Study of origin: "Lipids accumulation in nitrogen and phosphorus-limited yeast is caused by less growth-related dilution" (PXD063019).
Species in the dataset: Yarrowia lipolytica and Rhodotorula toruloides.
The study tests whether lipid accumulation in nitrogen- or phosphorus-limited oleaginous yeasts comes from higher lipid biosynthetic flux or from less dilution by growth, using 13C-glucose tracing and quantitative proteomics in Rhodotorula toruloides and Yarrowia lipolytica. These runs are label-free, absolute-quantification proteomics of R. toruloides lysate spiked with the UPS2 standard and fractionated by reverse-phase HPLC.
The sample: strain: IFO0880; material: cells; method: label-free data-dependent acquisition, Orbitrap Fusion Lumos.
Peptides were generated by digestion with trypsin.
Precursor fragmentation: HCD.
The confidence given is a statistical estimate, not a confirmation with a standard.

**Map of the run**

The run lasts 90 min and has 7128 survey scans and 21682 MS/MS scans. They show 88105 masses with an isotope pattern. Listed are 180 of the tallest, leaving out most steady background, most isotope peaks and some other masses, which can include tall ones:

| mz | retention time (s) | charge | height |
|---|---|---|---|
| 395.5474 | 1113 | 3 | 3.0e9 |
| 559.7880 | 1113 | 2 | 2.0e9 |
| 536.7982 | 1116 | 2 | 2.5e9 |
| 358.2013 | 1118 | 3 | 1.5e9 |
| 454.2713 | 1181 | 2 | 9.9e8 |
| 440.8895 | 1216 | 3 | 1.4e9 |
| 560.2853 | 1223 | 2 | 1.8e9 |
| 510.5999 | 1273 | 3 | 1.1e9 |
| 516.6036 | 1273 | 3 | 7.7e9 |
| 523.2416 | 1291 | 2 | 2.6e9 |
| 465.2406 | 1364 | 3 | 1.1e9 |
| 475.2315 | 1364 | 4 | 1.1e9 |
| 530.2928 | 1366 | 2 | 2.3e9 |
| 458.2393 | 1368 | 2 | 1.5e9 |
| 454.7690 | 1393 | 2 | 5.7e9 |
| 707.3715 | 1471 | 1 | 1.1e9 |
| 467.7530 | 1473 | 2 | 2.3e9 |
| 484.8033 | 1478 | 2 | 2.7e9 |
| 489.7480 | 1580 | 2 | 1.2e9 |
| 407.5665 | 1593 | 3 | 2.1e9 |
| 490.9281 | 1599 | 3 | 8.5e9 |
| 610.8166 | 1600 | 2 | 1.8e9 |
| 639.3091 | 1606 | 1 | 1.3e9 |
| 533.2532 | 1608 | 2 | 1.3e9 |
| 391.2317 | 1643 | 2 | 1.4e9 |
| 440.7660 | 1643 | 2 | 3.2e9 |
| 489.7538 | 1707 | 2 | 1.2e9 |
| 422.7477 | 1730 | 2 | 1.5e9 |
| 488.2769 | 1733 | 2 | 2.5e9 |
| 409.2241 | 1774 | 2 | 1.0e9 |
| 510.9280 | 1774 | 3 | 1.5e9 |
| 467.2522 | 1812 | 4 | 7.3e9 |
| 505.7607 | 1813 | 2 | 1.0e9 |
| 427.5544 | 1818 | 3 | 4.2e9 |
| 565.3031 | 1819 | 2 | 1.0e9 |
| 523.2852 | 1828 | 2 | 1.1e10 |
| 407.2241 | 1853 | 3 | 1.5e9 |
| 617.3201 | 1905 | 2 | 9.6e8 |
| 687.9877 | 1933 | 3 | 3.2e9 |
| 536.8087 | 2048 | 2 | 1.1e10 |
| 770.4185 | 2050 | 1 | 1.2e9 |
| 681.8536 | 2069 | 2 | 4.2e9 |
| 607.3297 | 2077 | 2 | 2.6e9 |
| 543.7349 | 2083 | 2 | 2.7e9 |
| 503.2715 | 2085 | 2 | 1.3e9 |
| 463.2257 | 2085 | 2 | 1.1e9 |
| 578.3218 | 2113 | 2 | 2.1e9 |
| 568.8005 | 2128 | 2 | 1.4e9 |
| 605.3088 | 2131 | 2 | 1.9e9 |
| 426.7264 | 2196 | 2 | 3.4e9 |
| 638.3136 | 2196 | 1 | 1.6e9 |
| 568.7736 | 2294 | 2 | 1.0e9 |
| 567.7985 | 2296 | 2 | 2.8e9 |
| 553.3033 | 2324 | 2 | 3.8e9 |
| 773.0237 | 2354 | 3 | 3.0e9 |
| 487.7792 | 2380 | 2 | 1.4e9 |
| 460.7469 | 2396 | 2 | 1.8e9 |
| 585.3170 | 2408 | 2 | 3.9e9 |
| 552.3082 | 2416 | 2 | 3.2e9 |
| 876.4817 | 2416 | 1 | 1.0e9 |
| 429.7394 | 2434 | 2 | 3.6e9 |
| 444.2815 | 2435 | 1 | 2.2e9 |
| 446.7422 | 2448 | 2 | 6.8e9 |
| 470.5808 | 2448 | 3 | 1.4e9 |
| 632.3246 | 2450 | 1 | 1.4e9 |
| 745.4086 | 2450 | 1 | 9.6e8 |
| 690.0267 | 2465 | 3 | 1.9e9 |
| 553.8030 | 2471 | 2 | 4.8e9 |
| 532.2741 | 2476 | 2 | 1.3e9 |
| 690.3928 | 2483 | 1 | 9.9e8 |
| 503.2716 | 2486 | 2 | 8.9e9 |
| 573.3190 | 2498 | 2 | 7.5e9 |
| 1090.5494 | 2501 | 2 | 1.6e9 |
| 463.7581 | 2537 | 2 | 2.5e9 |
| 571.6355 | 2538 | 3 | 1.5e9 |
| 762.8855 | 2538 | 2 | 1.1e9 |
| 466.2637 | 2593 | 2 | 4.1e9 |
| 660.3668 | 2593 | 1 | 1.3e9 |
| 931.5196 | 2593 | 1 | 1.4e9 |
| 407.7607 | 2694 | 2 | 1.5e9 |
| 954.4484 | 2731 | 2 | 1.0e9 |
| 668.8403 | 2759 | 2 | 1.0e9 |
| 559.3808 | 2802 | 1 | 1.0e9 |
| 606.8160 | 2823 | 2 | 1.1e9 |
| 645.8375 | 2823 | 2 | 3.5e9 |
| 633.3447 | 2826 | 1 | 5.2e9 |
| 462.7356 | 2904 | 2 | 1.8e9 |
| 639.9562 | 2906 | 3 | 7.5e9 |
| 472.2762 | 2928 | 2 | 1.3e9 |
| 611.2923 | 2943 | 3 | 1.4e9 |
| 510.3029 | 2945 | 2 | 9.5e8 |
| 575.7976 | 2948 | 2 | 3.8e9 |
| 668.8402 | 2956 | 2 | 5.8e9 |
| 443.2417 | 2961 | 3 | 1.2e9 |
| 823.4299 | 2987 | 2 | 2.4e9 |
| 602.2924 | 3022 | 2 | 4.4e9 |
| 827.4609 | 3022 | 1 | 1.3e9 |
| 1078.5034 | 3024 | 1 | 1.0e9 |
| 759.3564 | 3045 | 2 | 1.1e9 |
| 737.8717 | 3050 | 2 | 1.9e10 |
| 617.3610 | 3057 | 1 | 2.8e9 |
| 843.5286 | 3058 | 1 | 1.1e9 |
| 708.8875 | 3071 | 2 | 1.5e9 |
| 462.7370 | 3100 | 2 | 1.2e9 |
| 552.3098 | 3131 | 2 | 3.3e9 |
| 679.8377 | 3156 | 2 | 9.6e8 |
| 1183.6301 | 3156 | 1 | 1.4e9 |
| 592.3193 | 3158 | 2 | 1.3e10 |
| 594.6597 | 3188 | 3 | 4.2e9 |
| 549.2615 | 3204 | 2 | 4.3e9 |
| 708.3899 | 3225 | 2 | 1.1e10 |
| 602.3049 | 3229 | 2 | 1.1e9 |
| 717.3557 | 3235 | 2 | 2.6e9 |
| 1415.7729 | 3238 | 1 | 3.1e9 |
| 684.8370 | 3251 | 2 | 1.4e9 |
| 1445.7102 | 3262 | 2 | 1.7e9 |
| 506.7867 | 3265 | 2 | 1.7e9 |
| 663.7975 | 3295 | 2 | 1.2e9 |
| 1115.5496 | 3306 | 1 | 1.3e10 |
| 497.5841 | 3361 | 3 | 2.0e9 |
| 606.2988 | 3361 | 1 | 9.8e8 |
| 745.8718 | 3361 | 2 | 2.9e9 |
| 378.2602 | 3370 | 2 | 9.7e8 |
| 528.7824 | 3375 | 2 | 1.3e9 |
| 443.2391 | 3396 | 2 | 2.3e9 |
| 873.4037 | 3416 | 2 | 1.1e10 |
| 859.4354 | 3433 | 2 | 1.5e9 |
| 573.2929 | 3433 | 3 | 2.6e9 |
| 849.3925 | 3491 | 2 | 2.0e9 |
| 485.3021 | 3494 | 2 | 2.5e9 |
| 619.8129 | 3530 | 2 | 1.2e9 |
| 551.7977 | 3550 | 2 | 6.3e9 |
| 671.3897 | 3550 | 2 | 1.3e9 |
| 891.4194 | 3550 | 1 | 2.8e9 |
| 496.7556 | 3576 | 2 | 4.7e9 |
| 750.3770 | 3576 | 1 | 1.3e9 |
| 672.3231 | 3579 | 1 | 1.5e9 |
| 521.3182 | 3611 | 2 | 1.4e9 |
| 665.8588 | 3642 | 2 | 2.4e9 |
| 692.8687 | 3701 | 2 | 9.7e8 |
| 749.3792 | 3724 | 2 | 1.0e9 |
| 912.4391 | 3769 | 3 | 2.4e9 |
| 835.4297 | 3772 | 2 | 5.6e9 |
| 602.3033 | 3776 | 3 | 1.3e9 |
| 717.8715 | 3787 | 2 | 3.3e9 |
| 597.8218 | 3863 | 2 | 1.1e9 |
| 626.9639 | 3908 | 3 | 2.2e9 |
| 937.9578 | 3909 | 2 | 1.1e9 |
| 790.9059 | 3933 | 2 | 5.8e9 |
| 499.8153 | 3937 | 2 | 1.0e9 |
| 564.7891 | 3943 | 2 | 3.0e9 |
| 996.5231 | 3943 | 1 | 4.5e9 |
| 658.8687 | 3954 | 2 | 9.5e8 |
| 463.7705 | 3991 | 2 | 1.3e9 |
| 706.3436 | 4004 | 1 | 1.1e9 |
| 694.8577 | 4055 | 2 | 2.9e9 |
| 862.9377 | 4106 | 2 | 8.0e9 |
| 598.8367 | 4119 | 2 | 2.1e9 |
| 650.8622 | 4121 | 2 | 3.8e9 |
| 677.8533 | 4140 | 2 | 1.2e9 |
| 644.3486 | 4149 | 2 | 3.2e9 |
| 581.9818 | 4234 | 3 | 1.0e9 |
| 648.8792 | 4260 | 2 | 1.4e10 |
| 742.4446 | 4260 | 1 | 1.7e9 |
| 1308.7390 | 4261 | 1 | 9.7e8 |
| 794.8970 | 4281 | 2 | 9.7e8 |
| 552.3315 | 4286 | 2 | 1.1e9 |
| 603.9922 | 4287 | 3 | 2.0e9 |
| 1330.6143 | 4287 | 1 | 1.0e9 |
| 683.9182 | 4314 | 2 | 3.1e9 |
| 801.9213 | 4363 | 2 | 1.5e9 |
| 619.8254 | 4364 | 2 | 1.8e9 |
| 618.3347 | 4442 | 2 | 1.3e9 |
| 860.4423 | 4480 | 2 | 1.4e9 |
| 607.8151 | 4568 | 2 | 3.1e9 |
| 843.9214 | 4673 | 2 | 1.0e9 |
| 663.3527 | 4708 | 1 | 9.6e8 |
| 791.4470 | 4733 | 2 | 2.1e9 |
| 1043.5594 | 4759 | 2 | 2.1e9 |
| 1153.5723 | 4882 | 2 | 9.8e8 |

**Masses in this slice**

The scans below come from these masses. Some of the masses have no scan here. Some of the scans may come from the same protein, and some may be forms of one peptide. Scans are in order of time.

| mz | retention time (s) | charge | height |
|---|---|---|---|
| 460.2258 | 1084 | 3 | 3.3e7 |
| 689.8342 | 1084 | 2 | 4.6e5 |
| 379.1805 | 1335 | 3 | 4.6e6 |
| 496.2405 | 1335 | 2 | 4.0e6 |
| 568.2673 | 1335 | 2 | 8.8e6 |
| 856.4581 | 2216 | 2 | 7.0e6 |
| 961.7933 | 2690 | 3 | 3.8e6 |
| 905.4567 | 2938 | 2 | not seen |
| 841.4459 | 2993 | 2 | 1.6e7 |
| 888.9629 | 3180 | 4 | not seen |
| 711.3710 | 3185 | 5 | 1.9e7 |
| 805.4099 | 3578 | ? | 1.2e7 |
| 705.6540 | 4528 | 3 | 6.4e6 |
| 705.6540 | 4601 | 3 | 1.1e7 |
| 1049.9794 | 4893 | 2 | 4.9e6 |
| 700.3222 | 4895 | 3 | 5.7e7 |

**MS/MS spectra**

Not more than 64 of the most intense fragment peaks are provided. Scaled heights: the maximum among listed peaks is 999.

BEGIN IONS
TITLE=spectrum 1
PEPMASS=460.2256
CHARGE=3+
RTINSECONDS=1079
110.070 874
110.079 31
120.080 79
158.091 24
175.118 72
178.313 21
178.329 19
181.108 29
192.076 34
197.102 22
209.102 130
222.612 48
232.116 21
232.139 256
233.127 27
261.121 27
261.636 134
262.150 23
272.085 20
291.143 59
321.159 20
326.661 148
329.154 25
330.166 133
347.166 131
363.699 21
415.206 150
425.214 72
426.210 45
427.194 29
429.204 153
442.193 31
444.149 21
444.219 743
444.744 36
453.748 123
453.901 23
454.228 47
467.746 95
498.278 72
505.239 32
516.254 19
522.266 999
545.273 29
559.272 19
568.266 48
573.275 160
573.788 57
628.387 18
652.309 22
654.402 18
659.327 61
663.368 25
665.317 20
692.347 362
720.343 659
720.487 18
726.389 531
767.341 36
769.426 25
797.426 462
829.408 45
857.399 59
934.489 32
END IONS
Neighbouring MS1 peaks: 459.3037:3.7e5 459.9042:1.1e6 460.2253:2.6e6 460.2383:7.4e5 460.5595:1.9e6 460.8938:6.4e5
First choice: SRGSGAGFHPYSR
Certainty: 0.98
Identified fragments: 522.266 = y(4), 110.070 = immonium H, 720.343 = b(8), 692.347 = a(8), 573.275 = b(7), 429.204 = b(9) 2+, 261.636 = y(4) 2+, 330.166 = y(5) 2+, 120.080 = immonium F, 175.118 = y(1), 425.214 = y(3), 659.327 = y(5), 857.399 = b(9), 568.266 = y(11) 2+, 829.408 = a(9), 505.239 = y(4)-NH3, 261.121 = internal PY, 233.127 = internal PY-CO, 158.091 = y(1)-NH3, 262.150 = y(2), 321.159 = y(5)-H2O 2+, 516.254 = b(6)
Apparently also in the isolation window: GRVNAIDAHPDGR/3 at m/z 459.90, with 232.139 = y(2), 347.166 = y(3), 444.219 = y(4), 498.278 = b(5), 726.389 = b(7), 767.341 = y(7), 797.426 = b(8), 934.489 = b(9)

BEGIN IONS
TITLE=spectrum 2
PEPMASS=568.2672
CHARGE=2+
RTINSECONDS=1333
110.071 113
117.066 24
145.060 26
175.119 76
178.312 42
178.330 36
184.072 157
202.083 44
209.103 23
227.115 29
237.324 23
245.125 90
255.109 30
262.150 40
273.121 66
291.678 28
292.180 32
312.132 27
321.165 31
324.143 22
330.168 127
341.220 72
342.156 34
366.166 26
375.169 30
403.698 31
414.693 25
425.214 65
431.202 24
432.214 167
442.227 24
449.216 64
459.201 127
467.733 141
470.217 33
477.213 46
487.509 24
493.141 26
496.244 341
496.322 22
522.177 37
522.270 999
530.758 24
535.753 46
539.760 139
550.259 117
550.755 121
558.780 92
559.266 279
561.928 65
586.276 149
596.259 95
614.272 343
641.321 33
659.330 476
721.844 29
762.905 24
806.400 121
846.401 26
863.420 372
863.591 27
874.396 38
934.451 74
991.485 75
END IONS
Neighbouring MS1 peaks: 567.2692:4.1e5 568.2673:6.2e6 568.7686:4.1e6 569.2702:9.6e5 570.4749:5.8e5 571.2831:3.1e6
Compared with scan 1, this peptide measures about 243.14 Da lighter. Recurring here: scan 1's y(1), y(2), y(3), y(4), y(5) and y(5) 2+. Moved by the same mass: that scan's b(6) to 273.121 (b(4) here), b(8) to 477.213 (b(6) here), b(9) to 614.272 (b(7) here).
First choice: GSGAGFHPYSR
Certainty: 0.99
Identified fragments: 522.270 = y(4), 659.330 = y(5), 863.420 = y(7), 614.272 = b(7), 496.244 = y(9) 2+, 559.266 = parent-H2O 2+, 432.214 = y(7) 2+, 184.072 = b(3)-H2O, 586.276 = a(7), 467.733 = y(8) 2+, 539.760 = y(10) 2+, 459.201 = b(6)-H2O, 330.168 = y(5) 2+, 806.400 = y(6), 110.071 = immonium H, 596.259 = b(7)-H2O, 245.125 = y(2)-NH3, 175.119 = y(1), 991.485 = y(9), 934.451 = y(8), 273.121 = b(4), 425.214 = y(3), 449.216 = a(6), 477.213 = b(6), 202.083 = b(3), 262.150 = y(2), 874.396 = b(9), 342.156 = internal GFH, 641.321 = y(5)-H2O, 321.165 = y(5)-H2O 2+, 255.109 = b(4)-H2O, 312.132 = b(5)-H2O, 145.060 = b(2), 846.401 = y(7)-NH3, 530.758 = y(10)-H2O 2+, 117.066 = a(2)

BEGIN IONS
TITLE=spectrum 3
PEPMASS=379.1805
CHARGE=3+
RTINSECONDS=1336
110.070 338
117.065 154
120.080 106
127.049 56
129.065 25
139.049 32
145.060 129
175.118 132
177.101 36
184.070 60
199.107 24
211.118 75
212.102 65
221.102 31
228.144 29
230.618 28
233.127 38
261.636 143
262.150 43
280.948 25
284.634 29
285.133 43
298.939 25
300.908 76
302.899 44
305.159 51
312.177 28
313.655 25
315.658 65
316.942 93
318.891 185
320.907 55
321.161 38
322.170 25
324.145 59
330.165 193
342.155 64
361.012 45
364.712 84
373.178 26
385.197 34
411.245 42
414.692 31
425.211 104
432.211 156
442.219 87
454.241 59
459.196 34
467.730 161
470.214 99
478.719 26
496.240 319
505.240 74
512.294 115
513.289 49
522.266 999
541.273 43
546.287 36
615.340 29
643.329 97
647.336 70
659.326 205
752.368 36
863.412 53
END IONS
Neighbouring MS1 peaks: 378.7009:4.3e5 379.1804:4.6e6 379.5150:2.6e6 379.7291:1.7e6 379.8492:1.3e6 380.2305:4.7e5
The same neutral mass as scan 2, at another charge and at about the same time. Shared peaks include that scan's y(3), y(4), y(5), y(5) 2+, y(7), y(7) 2+, y(8) 2+ and y(9) 2+.
First choice: GSGAGFHPYSR
Certainty: 0.99
Identified fragments: 522.266 = y(4), 110.070 = immonium H, 496.240 = y(9) 2+, 659.326 = y(5), 330.165 = y(5) 2+, 467.730 = y(8) 2+, 432.211 = y(7) 2+, 117.065 = a(2), 261.636 = y(4) 2+, 175.118 = y(1), 145.060 = b(2), 120.080 = immonium F, 425.211 = y(3), 505.240 = y(4)-NH3, 342.155 = internal GFH, 184.070 = b(3)-H2O, 127.049 = b(2)-H2O, 863.412 = y(7), 262.150 = y(2), 285.133 = internal FH, 321.161 = y(5)-H2O 2+, 459.196 = b(6)-H2O, 373.178 = parent-H2O 3+, 129.065 = internal GA

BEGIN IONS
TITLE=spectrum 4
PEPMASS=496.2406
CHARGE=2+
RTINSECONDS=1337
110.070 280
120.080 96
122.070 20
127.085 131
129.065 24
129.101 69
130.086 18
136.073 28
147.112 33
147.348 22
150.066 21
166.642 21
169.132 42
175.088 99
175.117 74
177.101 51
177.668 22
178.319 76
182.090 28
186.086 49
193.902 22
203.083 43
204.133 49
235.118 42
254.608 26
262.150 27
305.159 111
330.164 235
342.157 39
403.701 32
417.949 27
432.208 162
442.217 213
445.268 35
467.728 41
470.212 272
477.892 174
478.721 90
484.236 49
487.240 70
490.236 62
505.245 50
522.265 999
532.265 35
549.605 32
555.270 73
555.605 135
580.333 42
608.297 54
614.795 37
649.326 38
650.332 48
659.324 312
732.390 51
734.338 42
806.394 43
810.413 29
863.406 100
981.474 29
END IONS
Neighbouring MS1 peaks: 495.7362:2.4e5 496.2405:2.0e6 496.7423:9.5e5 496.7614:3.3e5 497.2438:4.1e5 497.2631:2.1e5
Against scan 3, the neutral mass is about 144.05 Da lighter. The two peak together, so the shorter may have broken off the longer in the ion source. The peaks in common include that scan's y(1), y(2), y(4), y(5), y(5) 2+, y(7), y(7) 2+ and y(8) 2+.
First choice: GAGFHPYSR
Certainty: 0.99
Identified fragments: 522.265 = y(4), 659.324 = y(5), 110.070 = immonium H, 470.212 = b(5), 330.164 = y(5) 2+, 442.217 = a(5), 432.208 = y(7) 2+, 863.406 = y(7), 120.080 = immonium F, 175.117 = y(1), 487.240 = parent-H2O 2+, 505.245 = y(4)-NH3, 186.086 = b(3), 806.394 = y(6), 235.118 = internal HP, 467.728 = y(8) 2+, 342.157 = internal GFH, 403.701 = y(6) 2+, 136.073 = immonium Y, 262.150 = y(2), 129.065 = b(2)

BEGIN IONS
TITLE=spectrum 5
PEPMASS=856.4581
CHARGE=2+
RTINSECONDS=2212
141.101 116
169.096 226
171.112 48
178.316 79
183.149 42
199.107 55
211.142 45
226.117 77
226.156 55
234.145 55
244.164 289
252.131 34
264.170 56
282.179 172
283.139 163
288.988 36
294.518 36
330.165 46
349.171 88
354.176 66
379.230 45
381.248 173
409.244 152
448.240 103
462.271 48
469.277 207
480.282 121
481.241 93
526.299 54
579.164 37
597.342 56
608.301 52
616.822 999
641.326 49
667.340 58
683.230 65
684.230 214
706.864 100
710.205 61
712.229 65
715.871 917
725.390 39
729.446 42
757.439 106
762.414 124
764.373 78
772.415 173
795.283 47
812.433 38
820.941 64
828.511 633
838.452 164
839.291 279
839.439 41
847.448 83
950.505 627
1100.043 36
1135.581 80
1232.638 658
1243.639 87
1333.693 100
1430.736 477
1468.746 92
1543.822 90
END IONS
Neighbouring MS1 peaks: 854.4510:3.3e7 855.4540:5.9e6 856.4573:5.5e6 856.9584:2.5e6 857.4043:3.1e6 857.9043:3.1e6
First choice: APLPTPGQPQQQPQPK
Certainty: 0.99
Identified fragments: 616.822 = y(11) 2+, 715.871 = y(13) 2+, 1232.638 = y(11), 950.505 = y(8), 1430.736 = y(13), 244.164 = y(2), 169.096 = b(2), 469.277 = y(4), 772.415 = y(14) 2+, 282.179 = b(3), 283.139 = internal PGQ, 409.244 = internal PLPT, 762.414 = b(8), 480.282 = b(5), 141.101 = a(2), 1333.693 = y(12), 706.864 = y(13)-H2O 2+, 481.241 = internal PTPGQ, 1468.746 = b(14), 1543.822 = y(14), 1243.639 = b(12), 847.448 = parent-H2O 2+, 1135.581 = y(10), 226.117 = internal QP, 354.176 = internal QPQ, 820.941 = y(15) 2+, 667.340 = y(12) 2+, 264.170 = b(3)-H2O, 597.342 = y(5), 226.156 = y(2)-H2O, 199.107 = internal PT, 608.301 = y(11)-NH3 2+, 462.271 = b(5)-H2O, 171.112 = internal PT-CO, 211.142 = internal PL, 379.230 = b(4), 183.149 = internal PL-CO, 725.390 = y(6), 812.433 = y(15)-NH3 2+

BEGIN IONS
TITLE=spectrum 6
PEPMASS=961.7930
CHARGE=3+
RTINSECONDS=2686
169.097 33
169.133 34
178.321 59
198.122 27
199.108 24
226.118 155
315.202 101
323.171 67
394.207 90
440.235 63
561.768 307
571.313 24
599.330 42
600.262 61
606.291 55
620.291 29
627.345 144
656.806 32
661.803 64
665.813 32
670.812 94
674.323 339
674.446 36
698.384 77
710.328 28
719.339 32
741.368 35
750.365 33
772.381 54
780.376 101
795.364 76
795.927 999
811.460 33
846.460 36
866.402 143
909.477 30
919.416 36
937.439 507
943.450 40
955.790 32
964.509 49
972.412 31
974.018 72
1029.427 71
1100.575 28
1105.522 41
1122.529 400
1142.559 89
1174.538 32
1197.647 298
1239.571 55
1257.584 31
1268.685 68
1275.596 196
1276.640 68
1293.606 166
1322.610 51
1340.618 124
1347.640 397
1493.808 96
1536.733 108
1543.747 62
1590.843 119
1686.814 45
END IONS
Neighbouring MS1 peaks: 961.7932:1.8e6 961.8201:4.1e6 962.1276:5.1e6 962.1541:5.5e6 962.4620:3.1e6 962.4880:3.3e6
First choice: TPTGNEPGAM[+15.9949]GPLTPVPQPGSTPAGDHQR
Certainty: 0.90
Identified fragments: 1122.529 = y(11), 1347.640 = y(13), 674.323 = y(13) 2+, 561.768 = y(11) 2+, 226.118 = internal PGA, 1340.618 = b(14), 1536.733 = b(16), 780.376 = y(7), 1142.559 = y(23) 2+, 1029.427 = b(11), 323.171 = internal PQP, 440.235 = y(3), 1543.747 = y(15), 600.262 = b(6), 1239.571 = b(13), 772.381 = y(15) 2+, 1322.610 = b(14)-H2O, 665.813 = y(13)-NH3 2+, 955.790 = parent-H2O 3+, 972.412 = b(10), 199.108 = b(2)

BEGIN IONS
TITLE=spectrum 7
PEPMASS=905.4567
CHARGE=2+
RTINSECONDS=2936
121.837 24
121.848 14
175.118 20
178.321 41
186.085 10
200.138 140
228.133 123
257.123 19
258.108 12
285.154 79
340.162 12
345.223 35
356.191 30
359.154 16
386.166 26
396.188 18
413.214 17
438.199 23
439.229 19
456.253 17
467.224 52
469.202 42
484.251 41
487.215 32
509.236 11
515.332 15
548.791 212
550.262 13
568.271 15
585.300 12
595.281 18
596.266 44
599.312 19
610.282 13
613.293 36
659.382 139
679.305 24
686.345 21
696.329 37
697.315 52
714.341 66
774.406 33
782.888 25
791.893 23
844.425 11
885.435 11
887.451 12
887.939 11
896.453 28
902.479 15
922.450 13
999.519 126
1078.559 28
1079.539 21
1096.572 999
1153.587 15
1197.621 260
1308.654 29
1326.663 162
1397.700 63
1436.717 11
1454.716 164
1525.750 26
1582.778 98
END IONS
First choice: NIGAGAETPPQDGSGLGLR
Certainty: 0.99
Identified fragments: 1096.572 = y(11), 1197.621 = y(12), 548.791 = y(11) 2+, 1454.716 = y(15), 1326.663 = y(13), 200.138 = a(2), 659.382 = y(7), 999.519 = y(10), 228.133 = b(2), 1582.778 = y(17), 285.154 = b(3), 714.341 = b(8), 1397.700 = y(14), 467.224 = b(6)-NH3, 697.315 = b(8)-NH3, 596.266 = b(7)-NH3, 484.251 = b(6), 696.329 = b(8)-H2O, 613.293 = b(7), 345.223 = y(3), 774.406 = y(8), 356.191 = b(4), 1308.654 = y(13)-H2O, 1078.559 = y(11)-H2O, 896.453 = parent-H2O 2+, 1525.750 = y(16), 782.888 = y(17)-H2O 2+, 791.893 = y(17) 2+, 438.199 = internal PPQD, 686.345 = a(8), 1079.539 = y(11)-NH3, 175.118 = y(1), 257.123 = internal GAGA, 599.312 = y(12) 2+, 396.188 = b(5)-NH3, 595.281 = b(7)-H2O, 413.214 = b(5), 456.253 = a(6), 359.154 = internal GAET, 515.332 = y(5), 585.300 = a(7), 258.108 = internal GAE, 1436.717 = y(15)-H2O, 885.435 = y(9)-NH3, 186.085 = internal GAG

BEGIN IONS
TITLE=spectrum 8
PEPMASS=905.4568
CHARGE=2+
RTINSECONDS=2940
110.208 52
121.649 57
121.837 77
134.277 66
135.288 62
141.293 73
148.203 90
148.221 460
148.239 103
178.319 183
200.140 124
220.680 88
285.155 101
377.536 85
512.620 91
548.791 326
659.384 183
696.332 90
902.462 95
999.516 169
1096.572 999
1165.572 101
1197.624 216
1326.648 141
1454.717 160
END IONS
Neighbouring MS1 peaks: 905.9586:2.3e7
Same precursor as scan 7 and at about the same time. Recurring here: scan 7's b(3), y(7), y(10), y(11), y(11) 2+, y(12), y(13) and y(15).
First choice: NIGAGAETPPQDGSGLGLR
Certainty: 0.90
Identified fragments: 1096.572 = y(11), 548.791 = y(11) 2+, 1197.624 = y(12), 659.384 = y(7), 999.516 = y(10), 1454.717 = y(15), 1326.648 = y(13), 200.140 = a(2), 285.155 = b(3), 902.462 = y(9), 696.332 = b(8)-H2O

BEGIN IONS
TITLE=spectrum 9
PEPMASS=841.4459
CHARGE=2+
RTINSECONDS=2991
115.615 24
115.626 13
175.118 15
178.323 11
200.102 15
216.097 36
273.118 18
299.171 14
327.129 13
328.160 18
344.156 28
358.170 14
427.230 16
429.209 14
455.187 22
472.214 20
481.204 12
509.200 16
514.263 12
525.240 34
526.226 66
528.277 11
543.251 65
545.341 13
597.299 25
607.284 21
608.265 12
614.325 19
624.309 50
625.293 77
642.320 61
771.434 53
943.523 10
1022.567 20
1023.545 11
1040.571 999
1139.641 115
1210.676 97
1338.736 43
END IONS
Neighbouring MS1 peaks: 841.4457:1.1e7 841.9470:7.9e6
First choice: NTGAQAVPTAPESVALR
Certainty: 0.99
Identified fragments: 1040.571 = y(10), 1139.641 = y(11), 1210.676 = y(12), 625.293 = b(7)-NH3, 526.226 = b(6)-NH3, 543.251 = b(6), 642.320 = b(7), 771.434 = y(7), 624.309 = b(7)-H2O, 1338.736 = y(13), 216.097 = b(2), 525.240 = b(6)-H2O, 344.156 = b(4), 455.187 = b(5)-NH3, 472.214 = b(5), 1022.567 = y(10)-H2O, 614.325 = a(7), 328.160 = internal GAQA, 273.118 = b(3), 200.102 = internal AQ, 175.118 = y(1), 358.170 = internal TGAQ, 299.171 = internal QAV, 327.129 = b(4)-NH3, 545.341 = y(5), 1023.545 = y(10)-NH3, 943.523 = y(9)

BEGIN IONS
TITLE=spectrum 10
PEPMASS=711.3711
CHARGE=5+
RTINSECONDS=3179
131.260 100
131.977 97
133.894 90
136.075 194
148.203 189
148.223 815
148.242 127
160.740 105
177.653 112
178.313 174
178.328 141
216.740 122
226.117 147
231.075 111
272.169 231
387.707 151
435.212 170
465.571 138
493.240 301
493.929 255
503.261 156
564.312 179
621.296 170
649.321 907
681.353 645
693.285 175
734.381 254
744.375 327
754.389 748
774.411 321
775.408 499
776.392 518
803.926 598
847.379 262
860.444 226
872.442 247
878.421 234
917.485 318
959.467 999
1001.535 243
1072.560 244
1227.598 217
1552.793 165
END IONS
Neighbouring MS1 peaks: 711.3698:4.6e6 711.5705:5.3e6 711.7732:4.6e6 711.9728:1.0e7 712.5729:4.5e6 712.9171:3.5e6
First choice: RSHSSVSHPPPQPIVVQPAPGAVAYSTALQGSSSR
Certainty: 0.90
Identified fragments: 649.321 = b(12) 2+, 754.389 = b(14) 2+, 803.926 = b(15) 2+, 776.392 = y(16) 2+, 917.485 = b(17) 2+, 493.240 = y(5), 734.381 = y(7), 1001.535 = b(19) 2+, 878.421 = b(8), 860.444 = y(18) 2+, 1227.598 = y(12), 136.075 = immonium Y, 621.296 = y(6), 503.261 = b(14) 3+, 226.117 = internal PQ, 465.571 = b(13) 3+

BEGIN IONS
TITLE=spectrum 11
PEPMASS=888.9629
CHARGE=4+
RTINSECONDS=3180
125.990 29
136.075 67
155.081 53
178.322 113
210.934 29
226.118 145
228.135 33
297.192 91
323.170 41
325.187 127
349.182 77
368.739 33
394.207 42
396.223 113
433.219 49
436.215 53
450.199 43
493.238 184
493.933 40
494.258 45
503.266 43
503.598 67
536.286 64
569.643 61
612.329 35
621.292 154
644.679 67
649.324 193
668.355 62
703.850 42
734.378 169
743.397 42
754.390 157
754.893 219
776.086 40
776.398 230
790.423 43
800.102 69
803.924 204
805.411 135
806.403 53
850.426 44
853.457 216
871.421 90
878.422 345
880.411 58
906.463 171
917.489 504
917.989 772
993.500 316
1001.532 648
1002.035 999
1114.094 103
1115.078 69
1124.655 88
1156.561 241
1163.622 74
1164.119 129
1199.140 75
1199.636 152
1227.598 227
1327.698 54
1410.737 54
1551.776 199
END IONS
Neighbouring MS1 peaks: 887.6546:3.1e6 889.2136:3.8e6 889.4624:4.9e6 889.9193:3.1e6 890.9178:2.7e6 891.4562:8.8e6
The same neutral mass as scan 10, at another charge and at about the same time. Shared peaks include that scan's b(15) 2+, b(17) 2+, b(19) 2+, y(5), y(6), y(7), y(12) and y(16) 2+.
First choice: RSHSSVSHPPPQPIVVQPAPGAVAYSTALQGSSSR
Certainty: 0.99
Identified fragments: 1002.035 = b(19) 2+ 13C, 917.989 = b(17) 2+ 13C, 1001.532 = b(19) 2+, 917.489 = b(17) 2+, 878.422 = b(8), 993.500 = y(10), 1156.561 = y(11), 776.398 = y(16) 2+, 1227.598 = y(12), 754.893 = b(14) 2+ 13C, 853.457 = b(16) 2+, 803.924 = b(15) 2+, 1551.776 = y(16), 649.324 = b(12) 2+, 493.238 = y(5), 906.463 = y(9), 734.378 = y(7), 754.390 = b(14) 2+, 621.292 = y(6), 1199.636 = b(24) 2+ 13C, 226.118 = internal PQ, 805.411 = y(8), 1164.119 = b(23) 2+ 13C, 325.187 = internal VQP, 396.223 = internal VQPA, 1114.094 = b(22) 2+, 349.182 = y(3), 1199.140 = b(24) 2+, 1163.622 = b(23) 2+, 136.075 = immonium Y, 503.598 = b(14) 3+ 13C, 536.286 = b(15) 3+, 155.081 = internal PG, 436.215 = y(4), 433.219 = b(12) 3+, 850.426 = a(8), 503.266 = b(14) 3+, 394.207 = y(8)-H2O 2+, 323.170 = internal PPQ, 776.086 = b(23) 3+, 228.135 = internal VQ

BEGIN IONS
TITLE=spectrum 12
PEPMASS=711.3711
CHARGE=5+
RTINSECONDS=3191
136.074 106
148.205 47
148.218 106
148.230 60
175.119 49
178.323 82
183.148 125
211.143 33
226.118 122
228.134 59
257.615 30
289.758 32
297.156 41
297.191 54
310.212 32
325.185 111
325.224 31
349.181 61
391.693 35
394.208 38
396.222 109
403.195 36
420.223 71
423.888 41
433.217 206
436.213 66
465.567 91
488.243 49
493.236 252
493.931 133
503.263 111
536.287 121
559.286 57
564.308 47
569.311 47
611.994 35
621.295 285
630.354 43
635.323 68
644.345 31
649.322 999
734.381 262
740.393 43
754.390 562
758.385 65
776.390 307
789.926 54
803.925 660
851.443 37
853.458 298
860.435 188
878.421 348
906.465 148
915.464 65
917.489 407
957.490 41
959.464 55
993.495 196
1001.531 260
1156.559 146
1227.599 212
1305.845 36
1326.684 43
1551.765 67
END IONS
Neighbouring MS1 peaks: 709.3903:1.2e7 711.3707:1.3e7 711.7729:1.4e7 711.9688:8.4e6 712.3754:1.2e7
Same precursor as scan 10 and at about the same time. Shared peaks include scan 10's b(17) 2+, b(19) 2+, y(5), y(6), y(7), y(12), y(16) 2+ and y(18) 2+.
First choice: RSHSSVSHPPPQPIVVQPAPGAVAYSTALQGSSSR
Certainty: 0.99
Identified fragments: 649.322 = b(12) 2+, 803.925 = b(15) 2+, 754.390 = b(14) 2+, 917.489 = b(17) 2+, 878.421 = b(8), 776.390 = y(16) 2+, 853.458 = b(16) 2+, 621.295 = y(6), 734.381 = y(7), 1001.531 = b(19) 2+, 493.236 = y(5), 1227.599 = y(12), 433.217 = b(12) 3+, 993.495 = y(10), 860.435 = y(18) 2+, 906.465 = y(9), 1156.559 = y(11), 183.148 = internal PI-CO, 226.118 = internal PQ, 536.287 = b(15) 3+, 503.263 = b(14) 3+, 325.185 = internal VQP, 396.222 = internal VQPA, 136.074 = immonium Y, 465.567 = b(13) 3+, 420.223 = internal PPPQ, 1551.765 = y(16), 436.213 = y(4), 915.464 = y(19)-H2O 2+, 349.181 = y(3), 228.134 = internal VQ, 559.286 = internal PGAVAY, 175.119 = y(1), 488.243 = b(9) 2+, 569.311 = b(16) 3+, 297.156 = internal QPA, 394.208 = y(8)-H2O 2+, 611.994 = b(17) 3+, 211.143 = internal PI, 310.212 = internal PIV, 644.345 = b(18) 3+

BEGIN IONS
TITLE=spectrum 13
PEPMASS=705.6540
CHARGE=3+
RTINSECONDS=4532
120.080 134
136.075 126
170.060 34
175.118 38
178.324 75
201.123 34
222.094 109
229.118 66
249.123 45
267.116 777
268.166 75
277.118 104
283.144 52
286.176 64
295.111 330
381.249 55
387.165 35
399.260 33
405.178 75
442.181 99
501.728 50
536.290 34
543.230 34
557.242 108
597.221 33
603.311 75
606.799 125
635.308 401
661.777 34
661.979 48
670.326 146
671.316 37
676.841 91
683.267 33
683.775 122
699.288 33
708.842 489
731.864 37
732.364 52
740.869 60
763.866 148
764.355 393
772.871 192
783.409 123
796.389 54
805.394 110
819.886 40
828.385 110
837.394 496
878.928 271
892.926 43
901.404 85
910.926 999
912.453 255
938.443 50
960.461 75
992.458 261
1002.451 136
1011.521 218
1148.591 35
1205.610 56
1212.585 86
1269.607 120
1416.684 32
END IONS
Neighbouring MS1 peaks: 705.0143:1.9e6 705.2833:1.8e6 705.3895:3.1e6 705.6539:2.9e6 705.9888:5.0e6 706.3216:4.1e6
First choice: MYFEQFGPITHC[+125.0477]TIM[+15.9949]R
Certainty: 0.99
Identified fragments: 910.926 = y(14) 2+, 267.116 = a(2), 837.394 = y(13) 2+, 708.842 = y(11) 2+, 635.308 = y(10) 2+, 295.111 = b(2), 878.928 = y(14)-CH4SO 2+, 992.458 = y(15) 2+, 772.871 = y(12) 2+, 763.866 = y(12)-H2O 2+, 1002.451 = y(7), 120.080 = immonium F, 136.075 = immonium Y, 606.799 = y(9) 2+, 1269.607 = y(10), 828.385 = y(13)-H2O 2+, 805.394 = y(13)-CH4SO 2+, 277.118 = internal FE, 442.181 = b(3), 676.841 = y(11)-CH4SO 2+, 1212.585 = y(9), 901.404 = y(6), 268.166 = internal GPI, 960.461 = y(15)-CH4SO 2+, 603.311 = y(10)-CH4SO 2+, 405.178 = internal FEQ, 740.869 = y(12)-CH4SO 2+, 1205.610 = y(10)-CH4SO, 501.728 = y(7) 2+, 661.979 = y(15) 3+, 249.123 = internal FE-CO, 175.118 = y(1), 1148.591 = y(9)-CH4SO, 387.165 = internal FEQ-H2O, 536.290 = y(4), 699.288 = b(5), 1416.684 = y(11)

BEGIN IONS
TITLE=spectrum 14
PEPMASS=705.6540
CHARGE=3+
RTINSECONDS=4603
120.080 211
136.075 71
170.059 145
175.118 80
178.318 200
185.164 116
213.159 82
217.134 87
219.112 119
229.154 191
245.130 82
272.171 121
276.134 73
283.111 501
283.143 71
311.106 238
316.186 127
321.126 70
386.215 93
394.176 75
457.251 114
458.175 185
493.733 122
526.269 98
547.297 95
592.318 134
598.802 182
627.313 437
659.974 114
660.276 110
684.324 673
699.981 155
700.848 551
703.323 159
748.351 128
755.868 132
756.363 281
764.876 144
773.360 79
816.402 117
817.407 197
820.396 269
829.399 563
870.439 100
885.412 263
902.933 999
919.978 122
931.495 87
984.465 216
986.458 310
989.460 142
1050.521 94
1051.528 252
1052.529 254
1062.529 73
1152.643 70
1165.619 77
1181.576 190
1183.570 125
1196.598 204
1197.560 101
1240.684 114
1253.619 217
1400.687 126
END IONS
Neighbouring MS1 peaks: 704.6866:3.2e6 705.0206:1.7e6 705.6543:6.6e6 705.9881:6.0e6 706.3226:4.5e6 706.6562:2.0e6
First choice: M[+15.9949]YFEQFGPITHC[+125.0477]TIMR
Certainty: 0.99
Identified fragments: 902.933 = y(14) 2+, 684.324 = parent-CH4SO 3+, 829.399 = y(13) 2+, 700.848 = y(11) 2+, 283.111 = a(2), 627.313 = y(10) 2+, 986.458 = y(7), 756.363 = y(12)-NH3 2+, 820.396 = y(13)-H2O 2+, 885.412 = y(6), 311.106 = b(2), 1253.619 = y(10), 984.465 = y(15) 2+, 120.080 = immonium F, 1196.598 = y(9), 458.175 = b(3), 598.802 = y(9) 2+, 699.981 = parent-NH3 3+, 764.876 = y(12) 2+, 755.868 = y(12)-H2O 2+, 748.351 = y(5), 1400.687 = y(11), 493.733 = y(7) 2+, 175.118 = y(1), 394.176 = b(3)-CH4SO, 276.134 = internal QF, 136.075 = immonium Y

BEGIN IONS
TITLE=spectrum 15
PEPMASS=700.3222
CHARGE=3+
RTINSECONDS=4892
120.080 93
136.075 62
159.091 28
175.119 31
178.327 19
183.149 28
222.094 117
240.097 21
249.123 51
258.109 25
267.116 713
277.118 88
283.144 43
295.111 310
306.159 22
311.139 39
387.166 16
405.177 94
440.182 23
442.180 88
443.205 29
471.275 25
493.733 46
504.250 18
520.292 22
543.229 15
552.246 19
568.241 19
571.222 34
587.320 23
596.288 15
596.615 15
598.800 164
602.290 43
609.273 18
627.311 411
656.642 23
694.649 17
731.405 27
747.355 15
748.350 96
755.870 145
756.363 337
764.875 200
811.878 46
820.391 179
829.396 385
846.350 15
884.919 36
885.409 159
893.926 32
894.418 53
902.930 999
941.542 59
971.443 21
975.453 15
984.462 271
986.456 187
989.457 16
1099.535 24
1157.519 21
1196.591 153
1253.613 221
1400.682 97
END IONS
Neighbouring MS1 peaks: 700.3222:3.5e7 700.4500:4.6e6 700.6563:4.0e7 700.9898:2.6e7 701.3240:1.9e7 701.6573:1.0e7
Relative to scan 13, this peptide measures about 16.00 Da lighter. The peaks in common include that scan's b(2), b(3) and y(1). Moved by the same mass, divided by the ion's charge: scan 13's y(4) to 520.292, y(6) to 885.409, y(7) to 986.456, y(7) 2+ to 493.733, y(9) to 1196.591.
First choice: MYFEQFGPITHC[+125.0477]TIMR
Certainty: 0.99
Identified fragments: 902.930 = y(14) 2+, 267.116 = a(2), 627.311 = y(10) 2+, 829.396 = y(13) 2+, 756.363 = y(12)-NH3 2+, 295.111 = b(2), 984.462 = y(15) 2+, 1253.613 = y(10), 764.875 = y(12) 2+, 986.456 = y(7), 820.391 = y(13)-H2O 2+, 598.800 = y(9) 2+, 885.409 = y(6), 1196.591 = y(9), 755.870 = y(12)-H2O 2+, 1400.682 = y(11), 748.350 = y(5), 405.177 = internal FEQ, 120.080 = immonium F, 442.180 = b(3), 277.118 = internal FE, 136.075 = immonium Y, 894.418 = y(14)-NH3 2+, 249.123 = internal FE-CO, 493.733 = y(7) 2+, 283.144 = internal YF-CO, 602.290 = y(14) 3+, 311.139 = internal YF, 571.222 = b(4), 893.926 = y(14)-H2O 2+, 175.119 = y(1), 443.205 = y(6) 2+, 258.109 = internal EQ, 1099.535 = y(8), 440.182 = internal YFE, 656.642 = y(15) 3+, 520.292 = y(4), 306.159 = y(2), 240.097 = internal EQ-H2O, 552.246 = internal FEQF, 568.241 = internal YFEQ, 694.649 = parent-NH3 3+, 387.166 = internal FEQ-H2O, 975.453 = y(15)-H2O 2+, 846.350 = b(6), 543.229 = a(4)

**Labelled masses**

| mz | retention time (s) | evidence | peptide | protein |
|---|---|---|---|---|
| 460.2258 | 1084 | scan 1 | SRGSGAGFHPYSR | RHTO0S17e00364g1_1 (A0A061BK35) |
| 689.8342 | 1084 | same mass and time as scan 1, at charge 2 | SRGSGAGFHPYSR | RHTO0S17e00364g1_1 (A0A061BK35) |
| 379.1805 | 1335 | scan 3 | GSGAGFHPYSR | RHTO0S17e00364g1_1 (A0A061BK35) |
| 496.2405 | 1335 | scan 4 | GAGFHPYSR | RHTO0S17e00364g1_1 (A0A061BK35) |
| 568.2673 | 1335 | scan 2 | GSGAGFHPYSR | RHTO0S17e00364g1_1 (A0A061BK35) |
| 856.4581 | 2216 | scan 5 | APLPTPGQPQQQPQPK | non-specific serine/threonine protein kinase (A0A0K3CLB2) |
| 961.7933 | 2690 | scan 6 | TPTGNEPGAM[+15.9949]GPLTPVPQPGSTPAGDHQR | non-specific serine/threonine protein kinase (A0A0K3CLB2) |
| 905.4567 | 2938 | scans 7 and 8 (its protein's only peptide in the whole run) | NIGAGAETPPQDGSGLGLR | BY PROTMAP: gi|472582569|gb|EMS20247.1| type II pantothenate kinase [Rhodosporidium toruloides NP11] gi|647399111|emb|CDR43566.1| RHTO0S08e03136g1_1 [Rhodosporidium toruloides] (A0A0K3CDI8) (rests on one peptide) |
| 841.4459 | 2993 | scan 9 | NTGAQAVPTAPESVALR | serine C-palmitoyltransferase (A0A0K3CNB9) |
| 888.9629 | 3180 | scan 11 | RSHSSVSHPPPQPIVVQPAPGAVAYSTALQGSSSR | serine C-palmitoyltransferase (A0A0K3CNB9) |
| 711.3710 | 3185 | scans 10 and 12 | RSHSSVSHPPPQPIVVQPAPGAVAYSTALQGSSSR | serine C-palmitoyltransferase (A0A0K3CNB9) |
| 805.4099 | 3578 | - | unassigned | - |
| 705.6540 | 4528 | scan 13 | MYFEQFGPITHC[+125.0477]TIM[+15.9949]R | RHTO0S17e00364g1_1 (A0A061BK35) |
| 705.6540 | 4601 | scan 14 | M[+15.9949]YFEQFGPITHC[+125.0477]TIMR | RHTO0S17e00364g1_1 (A0A061BK35) |
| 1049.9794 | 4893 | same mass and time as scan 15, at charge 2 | MYFEQFGPITHC[+125.0477]TIMR | RHTO0S17e00364g1_1 (A0A061BK35) |
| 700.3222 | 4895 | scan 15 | MYFEQFGPITHC[+125.0477]TIMR | RHTO0S17e00364g1_1 (A0A061BK35) |

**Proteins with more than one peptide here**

- Scans 1, 2, 3, 4, 13, 14 and 15: 4 peptides of RHTO0S17e00364g1_1 (RHTO0S_17e00364g, A0A061BK35). These scans cover residues 138-153 and 499-511 of its 511 residues.
- Scans 5 and 6: 2 peptides of non-specific serine/threonine protein kinase (FGENESH: predicted gene_9.447, A0A0K3CLB2). These scans cover residues 9-24 and 345-373 of its 862 residues.
- Scans 9, 10, 11 and 12: 2 peptides of serine C-palmitoyltransferase (FGENESH: predicted gene_12.208, A0A0K3CNB9). These scans cover residues 491-542 of its 614 residues.